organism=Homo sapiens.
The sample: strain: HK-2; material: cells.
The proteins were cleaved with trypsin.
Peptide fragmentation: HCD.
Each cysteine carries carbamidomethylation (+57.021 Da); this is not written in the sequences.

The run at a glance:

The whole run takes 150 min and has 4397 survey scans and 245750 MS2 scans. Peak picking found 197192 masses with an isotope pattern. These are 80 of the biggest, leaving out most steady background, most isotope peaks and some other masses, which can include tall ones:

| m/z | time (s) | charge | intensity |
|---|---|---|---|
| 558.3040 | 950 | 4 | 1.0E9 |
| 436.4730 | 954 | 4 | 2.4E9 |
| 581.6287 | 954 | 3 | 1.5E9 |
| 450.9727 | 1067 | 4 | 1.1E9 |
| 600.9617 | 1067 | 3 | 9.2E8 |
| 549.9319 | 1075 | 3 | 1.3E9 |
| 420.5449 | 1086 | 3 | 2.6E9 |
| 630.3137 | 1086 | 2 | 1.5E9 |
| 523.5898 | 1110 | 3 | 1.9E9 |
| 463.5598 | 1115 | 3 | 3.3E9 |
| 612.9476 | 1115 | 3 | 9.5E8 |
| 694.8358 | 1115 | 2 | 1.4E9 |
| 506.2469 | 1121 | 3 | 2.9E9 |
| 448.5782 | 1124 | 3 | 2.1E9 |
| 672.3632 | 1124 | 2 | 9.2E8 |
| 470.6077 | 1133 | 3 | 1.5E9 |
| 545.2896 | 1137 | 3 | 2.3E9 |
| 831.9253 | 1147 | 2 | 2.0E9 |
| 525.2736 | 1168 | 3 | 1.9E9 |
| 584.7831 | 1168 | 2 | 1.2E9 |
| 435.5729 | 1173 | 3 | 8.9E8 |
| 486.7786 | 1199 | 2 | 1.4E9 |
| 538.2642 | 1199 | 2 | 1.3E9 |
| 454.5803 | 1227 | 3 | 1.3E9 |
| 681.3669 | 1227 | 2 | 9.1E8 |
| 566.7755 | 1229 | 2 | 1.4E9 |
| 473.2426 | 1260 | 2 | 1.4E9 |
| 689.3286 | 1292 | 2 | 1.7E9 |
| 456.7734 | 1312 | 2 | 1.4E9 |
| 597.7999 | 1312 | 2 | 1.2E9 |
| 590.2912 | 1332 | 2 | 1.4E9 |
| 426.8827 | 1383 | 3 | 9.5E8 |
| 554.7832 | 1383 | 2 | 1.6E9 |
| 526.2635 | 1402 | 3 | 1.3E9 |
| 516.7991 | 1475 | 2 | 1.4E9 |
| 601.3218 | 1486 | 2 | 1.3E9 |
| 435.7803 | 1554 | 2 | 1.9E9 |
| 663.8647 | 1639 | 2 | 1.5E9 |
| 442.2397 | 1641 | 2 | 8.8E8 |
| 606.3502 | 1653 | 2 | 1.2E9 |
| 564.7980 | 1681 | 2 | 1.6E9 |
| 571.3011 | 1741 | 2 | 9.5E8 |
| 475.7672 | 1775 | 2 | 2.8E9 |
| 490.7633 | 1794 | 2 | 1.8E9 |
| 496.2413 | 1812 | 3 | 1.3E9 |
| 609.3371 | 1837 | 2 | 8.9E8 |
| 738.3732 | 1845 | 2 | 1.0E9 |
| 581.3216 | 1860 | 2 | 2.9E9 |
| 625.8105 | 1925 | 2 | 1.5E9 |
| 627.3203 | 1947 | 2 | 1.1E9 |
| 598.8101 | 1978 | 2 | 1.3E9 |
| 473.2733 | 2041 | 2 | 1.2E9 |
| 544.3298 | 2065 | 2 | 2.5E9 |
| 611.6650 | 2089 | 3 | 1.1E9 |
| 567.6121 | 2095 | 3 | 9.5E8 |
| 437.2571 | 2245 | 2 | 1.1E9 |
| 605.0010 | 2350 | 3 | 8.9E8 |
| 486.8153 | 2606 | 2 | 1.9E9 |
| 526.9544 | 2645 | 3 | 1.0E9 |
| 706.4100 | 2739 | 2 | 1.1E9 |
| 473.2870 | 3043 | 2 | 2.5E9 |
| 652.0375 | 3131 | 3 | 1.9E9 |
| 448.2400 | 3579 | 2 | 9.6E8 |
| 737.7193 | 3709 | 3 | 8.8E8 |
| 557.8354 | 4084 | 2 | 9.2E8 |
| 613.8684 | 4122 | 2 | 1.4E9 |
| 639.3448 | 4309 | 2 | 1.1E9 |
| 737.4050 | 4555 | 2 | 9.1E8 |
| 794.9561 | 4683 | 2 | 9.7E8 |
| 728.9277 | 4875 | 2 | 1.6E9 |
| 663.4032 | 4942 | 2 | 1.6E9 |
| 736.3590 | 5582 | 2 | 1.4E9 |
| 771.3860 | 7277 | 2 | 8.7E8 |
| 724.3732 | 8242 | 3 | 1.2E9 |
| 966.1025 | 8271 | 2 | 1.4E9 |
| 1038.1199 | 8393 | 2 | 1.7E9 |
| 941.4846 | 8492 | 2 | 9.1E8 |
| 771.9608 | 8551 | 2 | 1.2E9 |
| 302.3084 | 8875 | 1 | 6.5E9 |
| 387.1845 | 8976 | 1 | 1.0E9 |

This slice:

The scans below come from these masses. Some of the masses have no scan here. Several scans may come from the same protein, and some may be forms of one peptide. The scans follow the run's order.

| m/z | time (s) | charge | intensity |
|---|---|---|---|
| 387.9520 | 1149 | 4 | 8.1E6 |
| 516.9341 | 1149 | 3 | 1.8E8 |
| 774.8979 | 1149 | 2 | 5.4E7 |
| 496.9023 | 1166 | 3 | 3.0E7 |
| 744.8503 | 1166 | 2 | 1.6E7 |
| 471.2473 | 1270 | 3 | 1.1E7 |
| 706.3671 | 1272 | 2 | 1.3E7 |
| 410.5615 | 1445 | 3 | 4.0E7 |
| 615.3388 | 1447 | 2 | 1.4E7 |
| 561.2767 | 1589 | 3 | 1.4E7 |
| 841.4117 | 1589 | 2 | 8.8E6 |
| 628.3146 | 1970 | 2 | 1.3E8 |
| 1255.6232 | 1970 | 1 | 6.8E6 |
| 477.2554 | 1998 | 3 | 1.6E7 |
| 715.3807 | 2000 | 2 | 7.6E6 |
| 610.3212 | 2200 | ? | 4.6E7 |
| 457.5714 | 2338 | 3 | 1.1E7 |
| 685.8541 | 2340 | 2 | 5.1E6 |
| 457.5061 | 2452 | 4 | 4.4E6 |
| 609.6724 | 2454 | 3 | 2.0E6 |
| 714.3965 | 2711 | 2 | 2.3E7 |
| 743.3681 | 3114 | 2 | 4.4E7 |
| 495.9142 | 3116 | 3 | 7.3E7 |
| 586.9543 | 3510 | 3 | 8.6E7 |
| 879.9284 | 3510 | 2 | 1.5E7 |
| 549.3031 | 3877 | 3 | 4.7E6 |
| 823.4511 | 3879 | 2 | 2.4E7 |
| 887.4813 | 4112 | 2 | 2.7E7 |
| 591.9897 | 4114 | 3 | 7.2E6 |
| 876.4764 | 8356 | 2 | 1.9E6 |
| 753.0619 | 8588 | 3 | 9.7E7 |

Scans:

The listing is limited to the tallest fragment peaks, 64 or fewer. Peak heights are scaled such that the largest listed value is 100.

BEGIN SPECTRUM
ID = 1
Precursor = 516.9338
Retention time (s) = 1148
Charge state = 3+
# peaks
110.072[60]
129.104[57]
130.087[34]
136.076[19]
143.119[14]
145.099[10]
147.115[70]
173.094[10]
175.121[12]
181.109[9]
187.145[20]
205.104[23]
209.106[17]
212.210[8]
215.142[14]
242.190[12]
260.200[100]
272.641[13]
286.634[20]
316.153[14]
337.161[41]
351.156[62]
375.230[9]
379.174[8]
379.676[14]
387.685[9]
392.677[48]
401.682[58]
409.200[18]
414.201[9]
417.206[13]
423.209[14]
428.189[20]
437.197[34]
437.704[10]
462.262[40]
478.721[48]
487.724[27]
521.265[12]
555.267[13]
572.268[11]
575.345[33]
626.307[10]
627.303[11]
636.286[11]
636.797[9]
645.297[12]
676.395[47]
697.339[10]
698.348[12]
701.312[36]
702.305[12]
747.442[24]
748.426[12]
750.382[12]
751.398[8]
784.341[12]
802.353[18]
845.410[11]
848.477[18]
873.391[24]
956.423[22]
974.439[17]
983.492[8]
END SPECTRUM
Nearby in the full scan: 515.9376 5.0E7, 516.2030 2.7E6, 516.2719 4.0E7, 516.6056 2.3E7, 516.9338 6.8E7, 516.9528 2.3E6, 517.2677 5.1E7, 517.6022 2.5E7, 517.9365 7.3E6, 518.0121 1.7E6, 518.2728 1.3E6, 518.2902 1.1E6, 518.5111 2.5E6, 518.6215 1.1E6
Possible peptides:
* HRDYETATLSDIK, 99%
Protein: Alpha-actinin-4 (ACTN4, O43707)
Peak identities: 260.20 y2; 147.12 y1; 351.16 b5(2+); 110.07 imm(H); 401.68 b6(2+); 129.10 y1-H2O; 392.68 b6-H2O(2+); 478.72 b8-H2O(2+); 676.40 y6; 462.26 y4; 701.31 b5; 130.09 y1-NH3; 437.20 b7(2+); 575.35 y5; 487.72 b8(2+); 873.39 b7; 747.44 y7; 205.10 b3(2+); 956.42 b8-H2O; 286.63 b4(2+); 428.19 b7-H2O(2+); 187.15 int TL-CO; 136.08 imm(Y); 409.20 b3; 848.48 y8; 802.35 b6; 974.44 b8; 215.14 int TL; 316.15 int LSD; 784.34 b6-H2O; 645.30 b11(2+); 242.19 y2-H2O; 572.27 b4; 636.29 b11-H2O(2+); 145.10 int TA-CO; 173.09 int TA; 375.23 y3; 636.80 b11-NH3(2+)

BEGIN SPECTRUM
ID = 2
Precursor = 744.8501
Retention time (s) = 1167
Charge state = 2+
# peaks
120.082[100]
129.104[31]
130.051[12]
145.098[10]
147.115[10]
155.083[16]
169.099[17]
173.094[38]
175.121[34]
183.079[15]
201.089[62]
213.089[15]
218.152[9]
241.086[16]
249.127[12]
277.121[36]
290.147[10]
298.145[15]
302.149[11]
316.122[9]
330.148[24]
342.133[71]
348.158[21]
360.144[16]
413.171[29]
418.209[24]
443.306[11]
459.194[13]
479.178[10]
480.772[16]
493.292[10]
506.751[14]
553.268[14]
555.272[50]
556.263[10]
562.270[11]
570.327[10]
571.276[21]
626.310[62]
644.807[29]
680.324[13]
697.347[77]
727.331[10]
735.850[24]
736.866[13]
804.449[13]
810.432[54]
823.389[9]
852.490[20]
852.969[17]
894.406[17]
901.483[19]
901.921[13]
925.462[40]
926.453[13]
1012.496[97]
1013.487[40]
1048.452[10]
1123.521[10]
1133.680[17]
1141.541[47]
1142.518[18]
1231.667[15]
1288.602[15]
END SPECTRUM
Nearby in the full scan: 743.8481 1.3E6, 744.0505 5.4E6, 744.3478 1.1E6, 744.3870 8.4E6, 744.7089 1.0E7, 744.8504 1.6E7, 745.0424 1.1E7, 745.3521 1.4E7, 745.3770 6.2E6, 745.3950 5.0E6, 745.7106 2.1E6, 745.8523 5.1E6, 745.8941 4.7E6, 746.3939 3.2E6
Possible peptides:
* EAFESDLAAHQDR, 99%
Protein: Alpha-actinin-4 (ACTN4, O43707) (or a close relative)
Peak identities: 120.08 imm(F); 1012.50 y9; 697.35 y6; 201.09 b2; 626.31 y5; 810.43 y7; 555.27 y4; 1141.54 y10; 925.46 y8; 173.09 a2; 277.12 int FE; 175.12 y1; 644.81 y11(2+); 418.21 y3; 735.85 precursor-H2O(2+); 330.15 b3-H2O; 571.28 y10(2+); 348.16 b3; 183.08 b2-H2O; 1288.60 y11; 506.75 y9(2+); 680.32 y12(2+); 459.19 b4-H2O; 249.13 int FE-CO; 562.27 y10-H2O(2+); 290.15 y2; 1123.52 y10-H2O

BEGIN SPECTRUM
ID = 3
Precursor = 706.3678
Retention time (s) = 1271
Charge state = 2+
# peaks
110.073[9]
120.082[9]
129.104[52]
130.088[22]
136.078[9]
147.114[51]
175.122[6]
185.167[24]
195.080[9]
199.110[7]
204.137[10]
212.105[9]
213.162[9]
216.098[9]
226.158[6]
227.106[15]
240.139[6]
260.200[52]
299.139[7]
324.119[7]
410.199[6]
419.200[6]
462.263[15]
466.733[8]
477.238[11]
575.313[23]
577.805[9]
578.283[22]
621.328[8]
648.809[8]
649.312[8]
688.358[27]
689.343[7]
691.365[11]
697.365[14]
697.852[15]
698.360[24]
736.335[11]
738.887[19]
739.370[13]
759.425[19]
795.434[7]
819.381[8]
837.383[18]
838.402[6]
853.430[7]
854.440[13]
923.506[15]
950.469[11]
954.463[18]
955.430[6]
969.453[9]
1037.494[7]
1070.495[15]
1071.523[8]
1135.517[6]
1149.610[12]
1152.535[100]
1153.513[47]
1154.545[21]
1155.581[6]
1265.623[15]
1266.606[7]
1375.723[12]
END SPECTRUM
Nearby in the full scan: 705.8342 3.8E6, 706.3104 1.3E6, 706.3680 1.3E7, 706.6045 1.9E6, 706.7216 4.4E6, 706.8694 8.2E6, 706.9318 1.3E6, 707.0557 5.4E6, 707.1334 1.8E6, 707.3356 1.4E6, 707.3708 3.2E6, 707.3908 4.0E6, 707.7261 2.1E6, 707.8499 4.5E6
Relative to scan 1, the neutral mass is about 137.06 Da lighter. Shared peaks include scan 1's y1, y2 and y4. Moved by the same mass, divided by the ion's charge: that scan's b7 to 736.34 (b6 here), b8 to 837.38 (b7 here), b8(2+) to 419.20 (b7(2+) here).
Possible peptides:
* RDYETATLSDIK, 99%
Protein: Alpha-actinin-4 (ACTN4, O43707)
Peak identities: 1152.54 b10; 260.20 y2; 129.10 y1-H2O; 147.11 y1; 698.36 precursor-NH3(2+) 13C; 130.09 y1-NH3; 837.38 b7; 1265.62 b11; 697.85 precursor-NH3(2+); 462.26 y4; 697.37 precursor-H2O(2+); 736.34 b6; 950.47 b8; 136.08 imm(Y); 466.73 b8-H2O(2+); 1037.49 b9; 419.20 b7(2+)

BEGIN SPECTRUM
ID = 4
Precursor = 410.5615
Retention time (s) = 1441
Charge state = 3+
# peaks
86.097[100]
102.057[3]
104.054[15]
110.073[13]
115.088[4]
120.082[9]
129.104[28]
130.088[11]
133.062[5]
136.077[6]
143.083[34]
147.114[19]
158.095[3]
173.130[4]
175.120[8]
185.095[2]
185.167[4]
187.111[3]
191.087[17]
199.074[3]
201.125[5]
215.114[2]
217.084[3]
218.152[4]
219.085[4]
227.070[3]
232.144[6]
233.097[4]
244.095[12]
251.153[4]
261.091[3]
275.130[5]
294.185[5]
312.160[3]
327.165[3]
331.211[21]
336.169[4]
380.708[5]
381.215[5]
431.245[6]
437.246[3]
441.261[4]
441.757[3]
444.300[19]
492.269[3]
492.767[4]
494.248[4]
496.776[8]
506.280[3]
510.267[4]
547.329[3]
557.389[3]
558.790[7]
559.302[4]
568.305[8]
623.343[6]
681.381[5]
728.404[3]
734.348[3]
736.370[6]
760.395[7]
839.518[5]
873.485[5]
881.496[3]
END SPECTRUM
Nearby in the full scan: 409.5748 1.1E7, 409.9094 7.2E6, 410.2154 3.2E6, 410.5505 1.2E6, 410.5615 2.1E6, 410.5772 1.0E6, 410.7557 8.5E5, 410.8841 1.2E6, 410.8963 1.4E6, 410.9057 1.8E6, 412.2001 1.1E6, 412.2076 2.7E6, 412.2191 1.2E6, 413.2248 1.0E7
Possible peptides:
* IDQLHLEYAK, 99%
Protein: Alpha-actinin-4 (ACTN4, O43707)
Peak identities: 86.10 imm(L/I); 129.10 y1-H2O; 147.11 y1; 110.07 imm(H); 130.09 y1-NH3; 558.79 y9(2+); 760.40 y6; 623.34 y5; 136.08 imm(Y); 201.13 a2; 381.22 y3; 873.49 y7; 380.71 y6(2+); 218.15 y2; 492.77 y8-NH3(2+); 102.06 imm(E); 437.25 y7(2+); 492.27 y8-H2O(2+)

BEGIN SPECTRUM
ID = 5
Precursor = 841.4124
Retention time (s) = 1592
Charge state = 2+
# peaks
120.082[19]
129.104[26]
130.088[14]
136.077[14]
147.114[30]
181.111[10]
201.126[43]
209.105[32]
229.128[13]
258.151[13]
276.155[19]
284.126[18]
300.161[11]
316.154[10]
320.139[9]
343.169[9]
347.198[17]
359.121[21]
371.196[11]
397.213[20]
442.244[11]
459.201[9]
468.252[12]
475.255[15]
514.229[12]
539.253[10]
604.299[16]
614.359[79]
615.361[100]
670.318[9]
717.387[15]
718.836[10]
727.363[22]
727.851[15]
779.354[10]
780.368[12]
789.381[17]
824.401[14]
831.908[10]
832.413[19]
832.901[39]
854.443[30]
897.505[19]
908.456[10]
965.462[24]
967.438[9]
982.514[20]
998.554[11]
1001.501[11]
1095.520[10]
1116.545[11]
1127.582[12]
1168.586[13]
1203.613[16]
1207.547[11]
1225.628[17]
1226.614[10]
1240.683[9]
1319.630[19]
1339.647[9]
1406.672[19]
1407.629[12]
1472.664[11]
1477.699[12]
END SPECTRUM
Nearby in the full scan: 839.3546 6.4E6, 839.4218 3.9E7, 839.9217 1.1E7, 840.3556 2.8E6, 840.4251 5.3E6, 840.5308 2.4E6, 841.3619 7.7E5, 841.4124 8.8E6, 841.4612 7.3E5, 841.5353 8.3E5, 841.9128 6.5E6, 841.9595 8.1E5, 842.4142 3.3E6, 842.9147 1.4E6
Possible peptides:
* DINNGWQHLEQAEK, 99%
Protein: Alpha-actinin-4 (ACTN4, O43707)
Peak identities: 201.13 a2; 832.90 precursor-NH3(2+); 147.11 y1; 854.44 y7; 129.10 y1-H2O; 965.46 y8-NH3; 727.36 y12(2+); 982.51 y8; 1406.67 b12; 276.16 y2; 832.41 precursor-H2O(2+); 1225.63 y10; 347.20 y3; 604.30 y5; 717.39 y6; 475.26 y4; 130.09 y1-NH3; 258.15 y2-H2O; 1168.59 y9; 514.23 b5; 1207.55 b10; 371.20 int LEQ; 718.84 y12-NH3(2+); 670.32 y11(2+); 1339.65 y11; 343.17 b3

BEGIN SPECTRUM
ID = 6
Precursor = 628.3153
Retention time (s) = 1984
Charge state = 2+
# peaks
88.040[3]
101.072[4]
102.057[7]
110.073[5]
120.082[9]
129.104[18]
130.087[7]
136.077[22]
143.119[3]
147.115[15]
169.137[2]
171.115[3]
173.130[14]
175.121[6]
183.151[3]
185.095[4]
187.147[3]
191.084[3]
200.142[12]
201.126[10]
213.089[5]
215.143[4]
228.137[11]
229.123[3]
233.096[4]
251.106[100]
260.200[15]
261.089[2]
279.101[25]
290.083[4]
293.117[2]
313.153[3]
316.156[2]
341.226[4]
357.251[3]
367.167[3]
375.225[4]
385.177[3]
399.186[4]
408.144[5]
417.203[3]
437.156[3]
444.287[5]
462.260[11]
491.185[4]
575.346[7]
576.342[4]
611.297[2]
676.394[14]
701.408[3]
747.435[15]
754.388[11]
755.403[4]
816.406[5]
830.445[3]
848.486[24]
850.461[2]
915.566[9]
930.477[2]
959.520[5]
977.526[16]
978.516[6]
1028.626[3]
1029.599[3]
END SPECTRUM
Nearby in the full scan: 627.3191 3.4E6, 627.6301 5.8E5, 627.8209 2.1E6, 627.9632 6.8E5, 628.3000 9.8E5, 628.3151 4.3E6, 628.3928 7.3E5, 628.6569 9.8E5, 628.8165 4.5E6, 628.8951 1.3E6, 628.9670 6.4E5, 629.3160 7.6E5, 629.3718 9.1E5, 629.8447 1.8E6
Relative to scan 3, the neutral mass is about 156.11 Da lighter. Shared peaks include that scan's y1, y2 and y4.
Possible peptides:
* DYETATLSDIK, 99%
Protein: Alpha-actinin-4 (ACTN4, O43707)
Peak identities: 251.11 a2; 279.10 b2; 848.49 y8; 136.08 imm(Y); 129.10 y1-H2O; 977.53 y9; 147.12 y1; 747.44 y7; 260.20 y2; 676.39 y6; 173.13 int LS-CO; 462.26 y4; 201.13 int LS; 102.06 imm(E); 575.35 y5; 130.09 y1-NH3; 959.52 y9-H2O; 408.14 b3; 375.23 y3; 215.14 int TL; 491.19 b4-H2O; 417.20 int TLSD; 187.15 int TL-CO; 88.04 a1; 293.12 int YE; 261.09 b2-H2O; 316.16 int LSD

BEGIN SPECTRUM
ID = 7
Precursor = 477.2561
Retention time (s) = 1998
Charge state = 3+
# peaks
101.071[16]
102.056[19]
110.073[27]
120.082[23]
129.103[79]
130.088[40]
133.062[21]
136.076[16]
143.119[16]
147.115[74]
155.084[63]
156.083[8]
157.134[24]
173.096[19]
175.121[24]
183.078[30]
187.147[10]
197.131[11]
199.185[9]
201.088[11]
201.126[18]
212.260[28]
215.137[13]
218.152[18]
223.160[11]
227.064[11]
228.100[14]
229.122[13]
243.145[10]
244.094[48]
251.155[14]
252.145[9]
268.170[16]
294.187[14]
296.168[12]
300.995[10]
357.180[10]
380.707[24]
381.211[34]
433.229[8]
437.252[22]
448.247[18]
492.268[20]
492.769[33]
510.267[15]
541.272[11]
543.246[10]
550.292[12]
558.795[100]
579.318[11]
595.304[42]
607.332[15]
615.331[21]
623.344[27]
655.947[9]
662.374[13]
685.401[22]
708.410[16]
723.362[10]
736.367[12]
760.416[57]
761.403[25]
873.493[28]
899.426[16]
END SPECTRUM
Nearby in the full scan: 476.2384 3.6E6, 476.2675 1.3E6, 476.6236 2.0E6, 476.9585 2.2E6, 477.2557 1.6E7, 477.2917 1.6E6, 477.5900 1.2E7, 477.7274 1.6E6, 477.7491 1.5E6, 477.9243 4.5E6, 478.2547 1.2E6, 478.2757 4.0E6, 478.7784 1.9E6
Compared with scan 4, this peptide measures about 200.08 Da heavier. Recurring here: scan 4's y1, y2, y3, y5, y6(2+), y7, y7(2+) and y9(2+).
Possible peptides:
* EAIDQLHLEYAK, 99%
Protein: Alpha-actinin-4 (ACTN4, O43707)
Peak identities: 558.80 y9(2+); 129.10 y1-H2O; 147.12 y1; 760.42 y6; 130.09 y1-NH3; 381.21 y3; 492.77 y8-NH3(2+); 183.08 b2-H2O; 873.49 y7; 623.34 y5; 110.07 imm(H); 380.71 y6(2+); 437.25 y7(2+); 615.33 y10(2+); 492.27 y8-H2O(2+); 102.06 a1; 173.10 a2; 218.15 y2; 201.13 y2-NH3; 136.08 imm(Y); 101.07 imm(Q); 510.27 y4; 296.17 b3-H2O; 201.09 b2; 357.18 int IDQ

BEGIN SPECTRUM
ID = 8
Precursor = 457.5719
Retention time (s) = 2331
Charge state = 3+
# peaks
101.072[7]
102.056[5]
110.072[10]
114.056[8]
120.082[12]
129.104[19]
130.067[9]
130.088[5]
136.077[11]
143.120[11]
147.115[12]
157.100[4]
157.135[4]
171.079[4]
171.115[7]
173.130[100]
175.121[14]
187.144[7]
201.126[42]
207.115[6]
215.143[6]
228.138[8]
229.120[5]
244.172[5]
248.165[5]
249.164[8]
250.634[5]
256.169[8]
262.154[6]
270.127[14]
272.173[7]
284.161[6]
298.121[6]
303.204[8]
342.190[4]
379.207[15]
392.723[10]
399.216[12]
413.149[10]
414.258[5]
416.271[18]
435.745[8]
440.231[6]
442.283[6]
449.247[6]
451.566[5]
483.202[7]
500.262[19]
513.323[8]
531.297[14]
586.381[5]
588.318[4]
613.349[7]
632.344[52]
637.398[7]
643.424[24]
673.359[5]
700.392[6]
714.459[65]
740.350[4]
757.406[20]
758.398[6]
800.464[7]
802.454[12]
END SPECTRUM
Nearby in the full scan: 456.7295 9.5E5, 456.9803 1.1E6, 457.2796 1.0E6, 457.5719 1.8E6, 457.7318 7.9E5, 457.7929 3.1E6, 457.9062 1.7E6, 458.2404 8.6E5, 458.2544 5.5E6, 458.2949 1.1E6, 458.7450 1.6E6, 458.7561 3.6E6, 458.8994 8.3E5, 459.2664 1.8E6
Possible peptides:
* QWDALGSLTHSR, 99%
Protein: Alpha-actinin-4 (ACTN4, O43707)
Peak identities: 757.41 y7; 500.26 y4; 379.21 y7(2+); 175.12 y1; 399.22 y3; 413.15 b3-NH3; 110.07 imm(H); 435.75 y8(2+); 483.20 b4-H2O; 101.07 a1; 613.35 y5; 262.15 y2; 700.39 y6; 298.12 b2-NH3; 451.57 precursor-H2O(3+); 250.63 y4(2+); 740.35 b7-H2O

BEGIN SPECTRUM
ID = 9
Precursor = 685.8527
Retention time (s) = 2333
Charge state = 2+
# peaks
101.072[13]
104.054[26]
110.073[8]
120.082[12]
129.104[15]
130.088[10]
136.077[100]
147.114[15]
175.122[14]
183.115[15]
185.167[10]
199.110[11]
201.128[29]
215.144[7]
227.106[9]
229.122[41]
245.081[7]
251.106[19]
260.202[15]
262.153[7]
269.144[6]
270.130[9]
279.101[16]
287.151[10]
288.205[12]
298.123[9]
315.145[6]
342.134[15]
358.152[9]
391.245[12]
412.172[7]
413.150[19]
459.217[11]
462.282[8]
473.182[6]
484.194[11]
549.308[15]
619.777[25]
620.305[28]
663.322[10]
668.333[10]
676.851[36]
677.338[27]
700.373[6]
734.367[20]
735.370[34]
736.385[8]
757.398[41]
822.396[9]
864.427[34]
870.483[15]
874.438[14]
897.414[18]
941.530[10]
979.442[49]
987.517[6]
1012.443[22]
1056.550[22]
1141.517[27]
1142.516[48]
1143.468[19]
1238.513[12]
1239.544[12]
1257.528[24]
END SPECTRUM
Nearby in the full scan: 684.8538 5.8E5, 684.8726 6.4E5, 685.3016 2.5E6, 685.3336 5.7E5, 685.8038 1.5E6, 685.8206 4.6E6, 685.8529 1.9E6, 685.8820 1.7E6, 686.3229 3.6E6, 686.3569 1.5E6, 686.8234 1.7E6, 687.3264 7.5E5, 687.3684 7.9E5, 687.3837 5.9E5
The same neutral mass as scan 8, at another charge and at about the same time. The peaks in common include scan 8's y1, y2 and y7.
Possible peptides:
* QWDALGSLTHSR, 99%
Protein: Alpha-actinin-4 (ACTN4, O43707)
Peak identities: 757.40 y7; 676.85 precursor-H2O(2+); 677.34 precursor-NH3(2+); 1056.55 y10; 413.15 b3-NH3; 870.48 y8; 175.12 y1; 101.07 a1; 484.19 b4-NH3; 287.15 a2; 941.53 y9; 298.12 b2-NH3; 110.07 imm(H); 262.15 y2; 700.37 y6; 315.15 b2

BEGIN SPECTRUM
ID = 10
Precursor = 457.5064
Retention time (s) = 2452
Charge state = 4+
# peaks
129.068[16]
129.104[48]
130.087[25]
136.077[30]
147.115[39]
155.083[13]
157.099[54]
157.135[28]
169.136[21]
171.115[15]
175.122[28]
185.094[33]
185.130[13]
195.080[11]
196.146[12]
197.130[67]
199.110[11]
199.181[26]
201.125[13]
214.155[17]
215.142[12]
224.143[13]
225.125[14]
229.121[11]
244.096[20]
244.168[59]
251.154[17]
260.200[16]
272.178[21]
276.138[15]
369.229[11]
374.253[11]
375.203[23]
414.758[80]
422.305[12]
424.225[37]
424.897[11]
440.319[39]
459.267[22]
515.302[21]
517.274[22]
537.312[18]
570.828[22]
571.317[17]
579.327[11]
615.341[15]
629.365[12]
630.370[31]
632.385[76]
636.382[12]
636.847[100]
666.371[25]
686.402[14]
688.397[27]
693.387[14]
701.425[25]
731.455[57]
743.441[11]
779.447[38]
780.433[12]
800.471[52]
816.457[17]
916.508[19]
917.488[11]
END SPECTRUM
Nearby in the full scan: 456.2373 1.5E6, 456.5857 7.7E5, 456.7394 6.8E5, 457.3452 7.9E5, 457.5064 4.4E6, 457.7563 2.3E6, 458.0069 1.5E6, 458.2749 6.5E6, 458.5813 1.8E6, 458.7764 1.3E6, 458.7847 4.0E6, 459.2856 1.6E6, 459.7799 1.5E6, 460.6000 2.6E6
Possible peptides:
* QLEAIDQLHLEYAKR, 99%
Protein: Alpha-actinin-4 (ACTN4, O43707)
Peak identities: 636.85 y10(2+); 779.45 y6; 424.23 b4-H2O; 136.08 imm(Y); 175.12 y1; 666.37 y5; 515.30 y8(2+); 916.51 y7; 537.31 y4; 214.16 a2; 693.39 y11(2+); 225.13 b2-NH3; 224.14 b2-H2O; 579.33 y9(2+); 424.90 y10(3+); 374.25 y3

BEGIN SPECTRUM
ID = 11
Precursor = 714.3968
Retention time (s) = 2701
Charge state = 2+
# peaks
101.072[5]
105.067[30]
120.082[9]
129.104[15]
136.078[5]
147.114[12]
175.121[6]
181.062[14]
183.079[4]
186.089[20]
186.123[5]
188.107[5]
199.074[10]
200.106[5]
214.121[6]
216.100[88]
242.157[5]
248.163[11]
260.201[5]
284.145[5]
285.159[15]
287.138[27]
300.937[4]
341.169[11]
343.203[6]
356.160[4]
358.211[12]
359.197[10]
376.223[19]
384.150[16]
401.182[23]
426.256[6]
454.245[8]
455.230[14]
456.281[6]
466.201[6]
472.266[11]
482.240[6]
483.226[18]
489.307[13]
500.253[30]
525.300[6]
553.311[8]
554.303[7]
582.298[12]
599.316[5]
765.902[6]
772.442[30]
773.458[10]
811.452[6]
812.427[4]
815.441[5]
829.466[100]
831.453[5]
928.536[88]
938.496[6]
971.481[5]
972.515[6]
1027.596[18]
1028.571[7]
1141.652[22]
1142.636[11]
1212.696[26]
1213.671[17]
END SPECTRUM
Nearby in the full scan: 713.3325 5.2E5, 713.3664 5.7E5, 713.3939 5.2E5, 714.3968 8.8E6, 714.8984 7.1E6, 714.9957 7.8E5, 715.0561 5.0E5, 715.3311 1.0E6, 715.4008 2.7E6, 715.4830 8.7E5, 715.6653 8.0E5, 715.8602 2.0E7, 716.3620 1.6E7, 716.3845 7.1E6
Possible peptides:
* SQANVVGPWIQTK, 99%
Protein: Alpha-actinin-4 (ACTN4, O43707)
Peak identities: 829.47 y7; 928.54 y8; 216.10 b2; 772.44 y6; 500.25 b5; 287.14 b3; 1212.70 y11; 401.18 b4; 1141.65 y10; 186.09 int AN; 376.22 y3; 1027.60 y9; 483.23 b5-NH3; 384.15 b4-NH3; 285.16 int ANV; 129.10 y1-H2O; 489.31 y4; 582.30 b6-NH3; 147.11 y1; 358.21 y3-H2O; 248.16 y2; 359.20 y3-NH3; 199.07 b2-NH3; 482.24 b5-H2O; 343.20 int IQT; 811.45 y7-H2O; 214.12 int NV; 200.11 int QA; 188.11 a2; 101.07 imm(Q); 599.32 b6; 812.43 y7-NH3

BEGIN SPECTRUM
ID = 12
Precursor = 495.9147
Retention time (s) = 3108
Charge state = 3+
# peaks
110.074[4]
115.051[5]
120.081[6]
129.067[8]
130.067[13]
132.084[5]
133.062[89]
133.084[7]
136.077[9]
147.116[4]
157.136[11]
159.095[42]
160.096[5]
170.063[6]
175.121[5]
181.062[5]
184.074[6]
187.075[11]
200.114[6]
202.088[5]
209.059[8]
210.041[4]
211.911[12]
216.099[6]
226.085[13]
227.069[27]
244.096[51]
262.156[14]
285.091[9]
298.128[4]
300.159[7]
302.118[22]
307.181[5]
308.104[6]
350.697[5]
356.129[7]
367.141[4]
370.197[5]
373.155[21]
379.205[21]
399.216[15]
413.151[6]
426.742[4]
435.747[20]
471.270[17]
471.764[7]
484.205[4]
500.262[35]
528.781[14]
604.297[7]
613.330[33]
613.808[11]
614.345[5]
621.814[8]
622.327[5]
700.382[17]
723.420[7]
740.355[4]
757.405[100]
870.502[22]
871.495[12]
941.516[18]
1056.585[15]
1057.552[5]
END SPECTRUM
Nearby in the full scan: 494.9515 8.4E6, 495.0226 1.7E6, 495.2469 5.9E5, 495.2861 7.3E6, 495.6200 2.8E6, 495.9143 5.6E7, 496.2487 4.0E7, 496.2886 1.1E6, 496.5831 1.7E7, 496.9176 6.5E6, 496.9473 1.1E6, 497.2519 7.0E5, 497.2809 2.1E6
Against scan 8, this peptide measures about 115.03 Da heavier. Recurring here: that scan's y1, y2, y3, y4, y6, y7, y7(2+) and y8(2+).
Possible peptides:
* DQWDALGSLTHSR, 99%
Protein: Alpha-actinin-4 (ACTN4, O43707)
Peak identities: 757.41 y7; 244.10 b2; 159.10 imm(W); 500.26 y4; 227.07 b2-NH3; 870.50 y8; 302.12 int WD; 373.16 int WDA; 379.21 y7(2+); 435.75 y8(2+); 941.52 y9; 471.27 y9(2+); 700.38 y6; 399.22 y3; 528.78 y10(2+); 262.16 y2; 226.09 b2-H2O; 187.08 int DA; 621.81 y11(2+); 300.16 int DAL; 200.11 y3(2+); 413.15 b3-NH3; 216.10 a2; 175.12 y1; 370.20 y7-H2O(2+); 350.70 y6(2+); 307.18 y5(2+); 160.10 imm(W) 13C; 426.74 y8-H2O(2+); 110.07 imm(H)

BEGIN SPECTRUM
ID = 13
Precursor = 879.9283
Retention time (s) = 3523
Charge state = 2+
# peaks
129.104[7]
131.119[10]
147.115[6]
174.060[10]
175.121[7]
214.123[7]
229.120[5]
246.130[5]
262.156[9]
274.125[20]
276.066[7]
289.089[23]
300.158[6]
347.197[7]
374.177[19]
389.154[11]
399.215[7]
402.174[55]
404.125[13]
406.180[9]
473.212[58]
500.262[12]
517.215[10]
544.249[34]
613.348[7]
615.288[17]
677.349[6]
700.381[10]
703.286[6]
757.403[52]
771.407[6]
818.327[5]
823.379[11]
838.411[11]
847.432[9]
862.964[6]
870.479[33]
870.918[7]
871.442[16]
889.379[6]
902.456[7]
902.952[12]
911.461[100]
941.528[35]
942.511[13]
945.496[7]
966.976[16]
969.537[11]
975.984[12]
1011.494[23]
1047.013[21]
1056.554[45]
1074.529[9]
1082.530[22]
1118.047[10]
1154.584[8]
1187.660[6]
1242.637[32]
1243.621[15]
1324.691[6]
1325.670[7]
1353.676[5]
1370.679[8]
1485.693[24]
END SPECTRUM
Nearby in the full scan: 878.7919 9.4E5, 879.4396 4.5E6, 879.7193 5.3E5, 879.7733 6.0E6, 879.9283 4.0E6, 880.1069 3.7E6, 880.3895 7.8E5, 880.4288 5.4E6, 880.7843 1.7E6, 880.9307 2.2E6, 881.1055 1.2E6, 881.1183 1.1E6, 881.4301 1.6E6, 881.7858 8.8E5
Relative to scan 12, the neutral mass is about 273.12 Da heavier. The peaks in common include scan 12's y1, y2, y3, y4, y6, y7 and y9. Moved by the same mass: that scan's b2 to 517.22 (b4 here).
Possible peptides:
* ICDQWDALGSLTHSR, 99%
Protein: Alpha-actinin-4 (ACTN4, O43707)
Peak identities: 757.40 y7; 1056.55 y10; 941.53 y9; 870.48 y8; 1242.64 y11; 274.13 b2; 404.13 int CDQ; 500.26 y4; 389.15 b3; 823.38 y14(2+); 517.22 b4; 700.38 y6; 262.16 y2; 1370.68 y12; 399.22 y3; 175.12 y1; 613.35 y5; 870.92 precursor-H2O(2+); 300.16 int DAL; 703.29 b5; 677.35 y12-NH3(2+); 1353.68 y12-NH3; 246.13 a2; 818.33 b6

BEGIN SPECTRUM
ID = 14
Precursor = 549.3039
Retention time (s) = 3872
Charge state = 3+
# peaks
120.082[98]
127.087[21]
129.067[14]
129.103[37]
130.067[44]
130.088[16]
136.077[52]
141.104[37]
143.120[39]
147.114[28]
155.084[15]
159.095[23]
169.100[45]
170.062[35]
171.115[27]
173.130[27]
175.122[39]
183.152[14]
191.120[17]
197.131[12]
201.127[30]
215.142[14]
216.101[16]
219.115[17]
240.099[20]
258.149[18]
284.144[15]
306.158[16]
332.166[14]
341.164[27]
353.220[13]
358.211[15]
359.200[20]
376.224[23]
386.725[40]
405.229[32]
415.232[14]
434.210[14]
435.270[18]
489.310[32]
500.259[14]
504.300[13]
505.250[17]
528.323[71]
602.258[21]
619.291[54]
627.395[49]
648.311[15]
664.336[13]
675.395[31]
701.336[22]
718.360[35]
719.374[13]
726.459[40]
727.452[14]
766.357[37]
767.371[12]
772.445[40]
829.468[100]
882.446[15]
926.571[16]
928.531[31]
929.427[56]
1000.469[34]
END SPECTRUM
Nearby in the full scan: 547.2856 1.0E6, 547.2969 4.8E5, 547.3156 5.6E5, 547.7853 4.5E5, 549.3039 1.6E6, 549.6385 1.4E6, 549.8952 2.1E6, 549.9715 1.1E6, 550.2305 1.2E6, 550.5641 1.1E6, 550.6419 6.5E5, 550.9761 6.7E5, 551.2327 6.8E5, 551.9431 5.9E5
Relative to scan 11, this peptide measures about 218.11 Da heavier. Shared peaks include scan 11's y1, y3, y4, y6, y7 and y8. Shifted by that mass: scan 11's b2 to 434.21 (b4 here), b3 to 505.25 (b5 here), b4 to 619.29 (b6 here), b5 to 718.36 (b7 here).
Possible peptides:
* FASQANVVGPWIQTK, 99%
Protein: Alpha-actinin-4 (ACTN4, O43707)
Peak identities: 829.47 y7; 120.08 imm(F); 619.29 b6; 772.45 y6; 386.73 y6(2+); 129.10 y1-H2O; 718.36 b7; 489.31 y4; 928.53 y8; 675.40 y5; 147.11 y1; 341.16 int GPW; 159.10 imm(W); 376.22 y3; 701.34 b7-NH3; 602.26 b6-NH3; 359.20 y3-NH3; 191.12 a2; 505.25 b5; 219.12 b2; 130.09 y1-NH3; 358.21 y3-H2O; 415.23 y7(2+); 434.21 b4; 353.22 int VVGP

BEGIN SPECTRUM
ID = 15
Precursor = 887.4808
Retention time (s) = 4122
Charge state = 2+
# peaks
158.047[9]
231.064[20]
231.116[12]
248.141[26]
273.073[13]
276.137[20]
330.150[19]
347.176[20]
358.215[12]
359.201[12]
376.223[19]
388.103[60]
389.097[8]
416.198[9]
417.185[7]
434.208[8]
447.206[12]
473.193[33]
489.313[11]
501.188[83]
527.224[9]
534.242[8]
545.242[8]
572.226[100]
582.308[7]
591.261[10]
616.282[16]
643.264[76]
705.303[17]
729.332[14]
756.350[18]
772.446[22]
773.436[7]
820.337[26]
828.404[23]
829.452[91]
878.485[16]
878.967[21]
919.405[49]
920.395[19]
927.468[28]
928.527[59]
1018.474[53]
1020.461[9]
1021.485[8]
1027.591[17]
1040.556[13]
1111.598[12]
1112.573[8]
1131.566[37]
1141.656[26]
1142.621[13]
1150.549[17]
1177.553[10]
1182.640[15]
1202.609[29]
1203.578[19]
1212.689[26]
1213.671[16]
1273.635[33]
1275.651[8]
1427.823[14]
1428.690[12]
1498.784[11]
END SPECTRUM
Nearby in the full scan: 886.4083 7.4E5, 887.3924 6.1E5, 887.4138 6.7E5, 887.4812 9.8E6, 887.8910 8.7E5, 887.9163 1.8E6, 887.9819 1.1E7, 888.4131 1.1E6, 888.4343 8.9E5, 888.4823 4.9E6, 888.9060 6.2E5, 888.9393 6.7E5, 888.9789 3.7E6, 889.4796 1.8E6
Against scan 14, the neutral mass is about 128.06 Da heavier. Recurring here: that scan's y3, y4, y6, y7 and y8. Shifted by that mass: scan 14's b2 to 347.18 (b3 here).
Possible peptides:
* QFASQANVVGPWIQTK, 99%
Protein: Alpha-actinin-4 (ACTN4, O43707)
Peak identities: 829.45 y7; 928.53 y8; 927.47 b9-H2O; 1212.69 y11; 1141.66 y10; 248.14 a2; 828.40 b8-H2O; 772.45 y6; 878.97 precursor-NH3(2+); 276.14 b2; 347.18 b3; 376.22 y3; 330.15 b3-NH3; 1027.59 y9; 878.49 precursor-H2O(2+); 616.28 b6-NH3; 729.33 b7-H2O; 359.20 y3-NH3; 358.22 y3-H2O; 1498.78 y14; 489.31 y4; 416.20 b4-H2O; 545.24 b5-NH3; 434.21 b4; 417.19 b4-NH3

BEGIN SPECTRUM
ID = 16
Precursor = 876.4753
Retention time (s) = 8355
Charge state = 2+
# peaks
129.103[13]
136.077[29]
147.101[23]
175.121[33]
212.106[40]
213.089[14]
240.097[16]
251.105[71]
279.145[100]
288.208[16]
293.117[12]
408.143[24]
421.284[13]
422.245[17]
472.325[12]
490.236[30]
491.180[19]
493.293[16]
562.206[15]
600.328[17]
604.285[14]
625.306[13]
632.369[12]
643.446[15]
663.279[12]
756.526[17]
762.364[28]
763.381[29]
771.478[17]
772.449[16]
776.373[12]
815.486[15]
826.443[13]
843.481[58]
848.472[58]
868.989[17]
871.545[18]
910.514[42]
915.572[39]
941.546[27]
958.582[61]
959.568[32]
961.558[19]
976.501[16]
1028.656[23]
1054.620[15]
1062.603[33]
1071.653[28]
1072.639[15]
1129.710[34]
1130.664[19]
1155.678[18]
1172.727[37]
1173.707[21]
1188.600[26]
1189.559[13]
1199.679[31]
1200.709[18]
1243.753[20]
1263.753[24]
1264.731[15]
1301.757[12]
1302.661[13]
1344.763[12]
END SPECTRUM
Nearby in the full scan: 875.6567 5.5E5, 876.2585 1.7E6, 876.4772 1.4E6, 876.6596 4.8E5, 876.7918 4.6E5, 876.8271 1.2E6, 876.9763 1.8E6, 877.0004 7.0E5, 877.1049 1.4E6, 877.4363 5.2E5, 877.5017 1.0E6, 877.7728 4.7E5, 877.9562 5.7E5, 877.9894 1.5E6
Relative to scan 6, this peptide measures about 496.32 Da heavier. The peaks in common include that scan's b3. Shifted by that mass: that scan's y2 to 756.53 (y6 here), y3 to 871.55 (y7 here), y4 to 958.58 (y8 here), y5 to 1071.65 (y9 here), y6 to 1172.73 (y10 here).
Possible peptides:
* DYETATLSDIK[+43.0058]ALIR, 90%
Protein: Alpha-actinin-4 (ACTN4, O43707)
Peak identities: 251.11 a2; 958.58 y8; 1172.73 y10; 175.12 y1; 136.08 imm(Y); 1071.65 y9; 941.55 y8-NH3; 408.14 b3; 1243.75 y11; 491.18 b4-H2O; 1155.68 y10-NH3; 871.55 y7; 756.53 y6; 288.21 y2; 1054.62 y9-NH3; 562.21 b5-H2O; 472.33 y4; 1344.76 y12; 663.28 b6-H2O

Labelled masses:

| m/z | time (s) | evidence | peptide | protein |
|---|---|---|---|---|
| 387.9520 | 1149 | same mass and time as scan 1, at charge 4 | HRDYETATLSDIK | ACTN4 |
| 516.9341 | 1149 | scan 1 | HRDYETATLSDIK | ACTN4 |
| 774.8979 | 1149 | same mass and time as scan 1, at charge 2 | HRDYETATLSDIK | ACTN4 |
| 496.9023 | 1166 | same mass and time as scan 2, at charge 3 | EAFESDLAAHQDR | ACTN4 (or a close relative) |
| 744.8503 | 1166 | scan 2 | EAFESDLAAHQDR | ACTN4 (or a close relative) |
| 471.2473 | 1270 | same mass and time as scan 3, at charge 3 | RDYETATLSDIK | ACTN4 |
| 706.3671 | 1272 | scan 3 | RDYETATLSDIK | ACTN4 |
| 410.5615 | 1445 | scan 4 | IDQLHLEYAK | ACTN4 |
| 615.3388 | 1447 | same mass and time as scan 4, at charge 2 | IDQLHLEYAK | ACTN4 |
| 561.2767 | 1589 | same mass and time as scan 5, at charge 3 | DINNGWQHLEQAEK | ACTN4 |
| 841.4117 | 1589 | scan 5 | DINNGWQHLEQAEK | ACTN4 |
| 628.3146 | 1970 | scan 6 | DYETATLSDIK | ACTN4 |
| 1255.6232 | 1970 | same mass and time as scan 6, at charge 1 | DYETATLSDIK | ACTN4 |
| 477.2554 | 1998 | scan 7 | EAIDQLHLEYAK | ACTN4 |
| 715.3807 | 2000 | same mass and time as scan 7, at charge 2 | EAIDQLHLEYAK | ACTN4 |
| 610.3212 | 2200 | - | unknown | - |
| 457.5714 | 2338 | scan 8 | QWDALGSLTHSR | ACTN4 |
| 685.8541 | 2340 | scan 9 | QWDALGSLTHSR | ACTN4 |
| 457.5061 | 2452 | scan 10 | QLEAIDQLHLEYAKR | ACTN4 |
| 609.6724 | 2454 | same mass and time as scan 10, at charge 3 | QLEAIDQLHLEYAKR | ACTN4 |
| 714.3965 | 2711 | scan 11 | SQANVVGPWIQTK | ACTN4 |
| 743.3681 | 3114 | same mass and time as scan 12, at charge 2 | DQWDALGSLTHSR | ACTN4 |
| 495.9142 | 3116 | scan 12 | DQWDALGSLTHSR | ACTN4 |
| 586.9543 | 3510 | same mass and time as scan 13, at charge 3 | ICDQWDALGSLTHSR | ACTN4 |
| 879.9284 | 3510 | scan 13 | ICDQWDALGSLTHSR | ACTN4 |
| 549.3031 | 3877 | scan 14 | FASQANVVGPWIQTK | ACTN4 |
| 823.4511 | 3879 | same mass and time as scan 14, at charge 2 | FASQANVVGPWIQTK | ACTN4 |
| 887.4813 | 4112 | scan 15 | QFASQANVVGPWIQTK | ACTN4 |
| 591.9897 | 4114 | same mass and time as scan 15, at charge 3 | QFASQANVVGPWIQTK | ACTN4 |
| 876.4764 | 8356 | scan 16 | DYETATLSDIK[+43.0058]ALIR | ACTN4 |
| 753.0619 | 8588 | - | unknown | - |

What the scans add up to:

- Scans 1, 2, 3, 4, 5, 6, 7, 8, 9, 10, 11, 12, 13, 14, 15 and 16: 15 peptides of Alpha-actinin-4 (ACTN4, O43707). These scans cover residues 382-395, 438-454, 457-469, 498-512, 522-536 and 653-668 of its 911 residues. 1 of the peptides could also come from a close relative.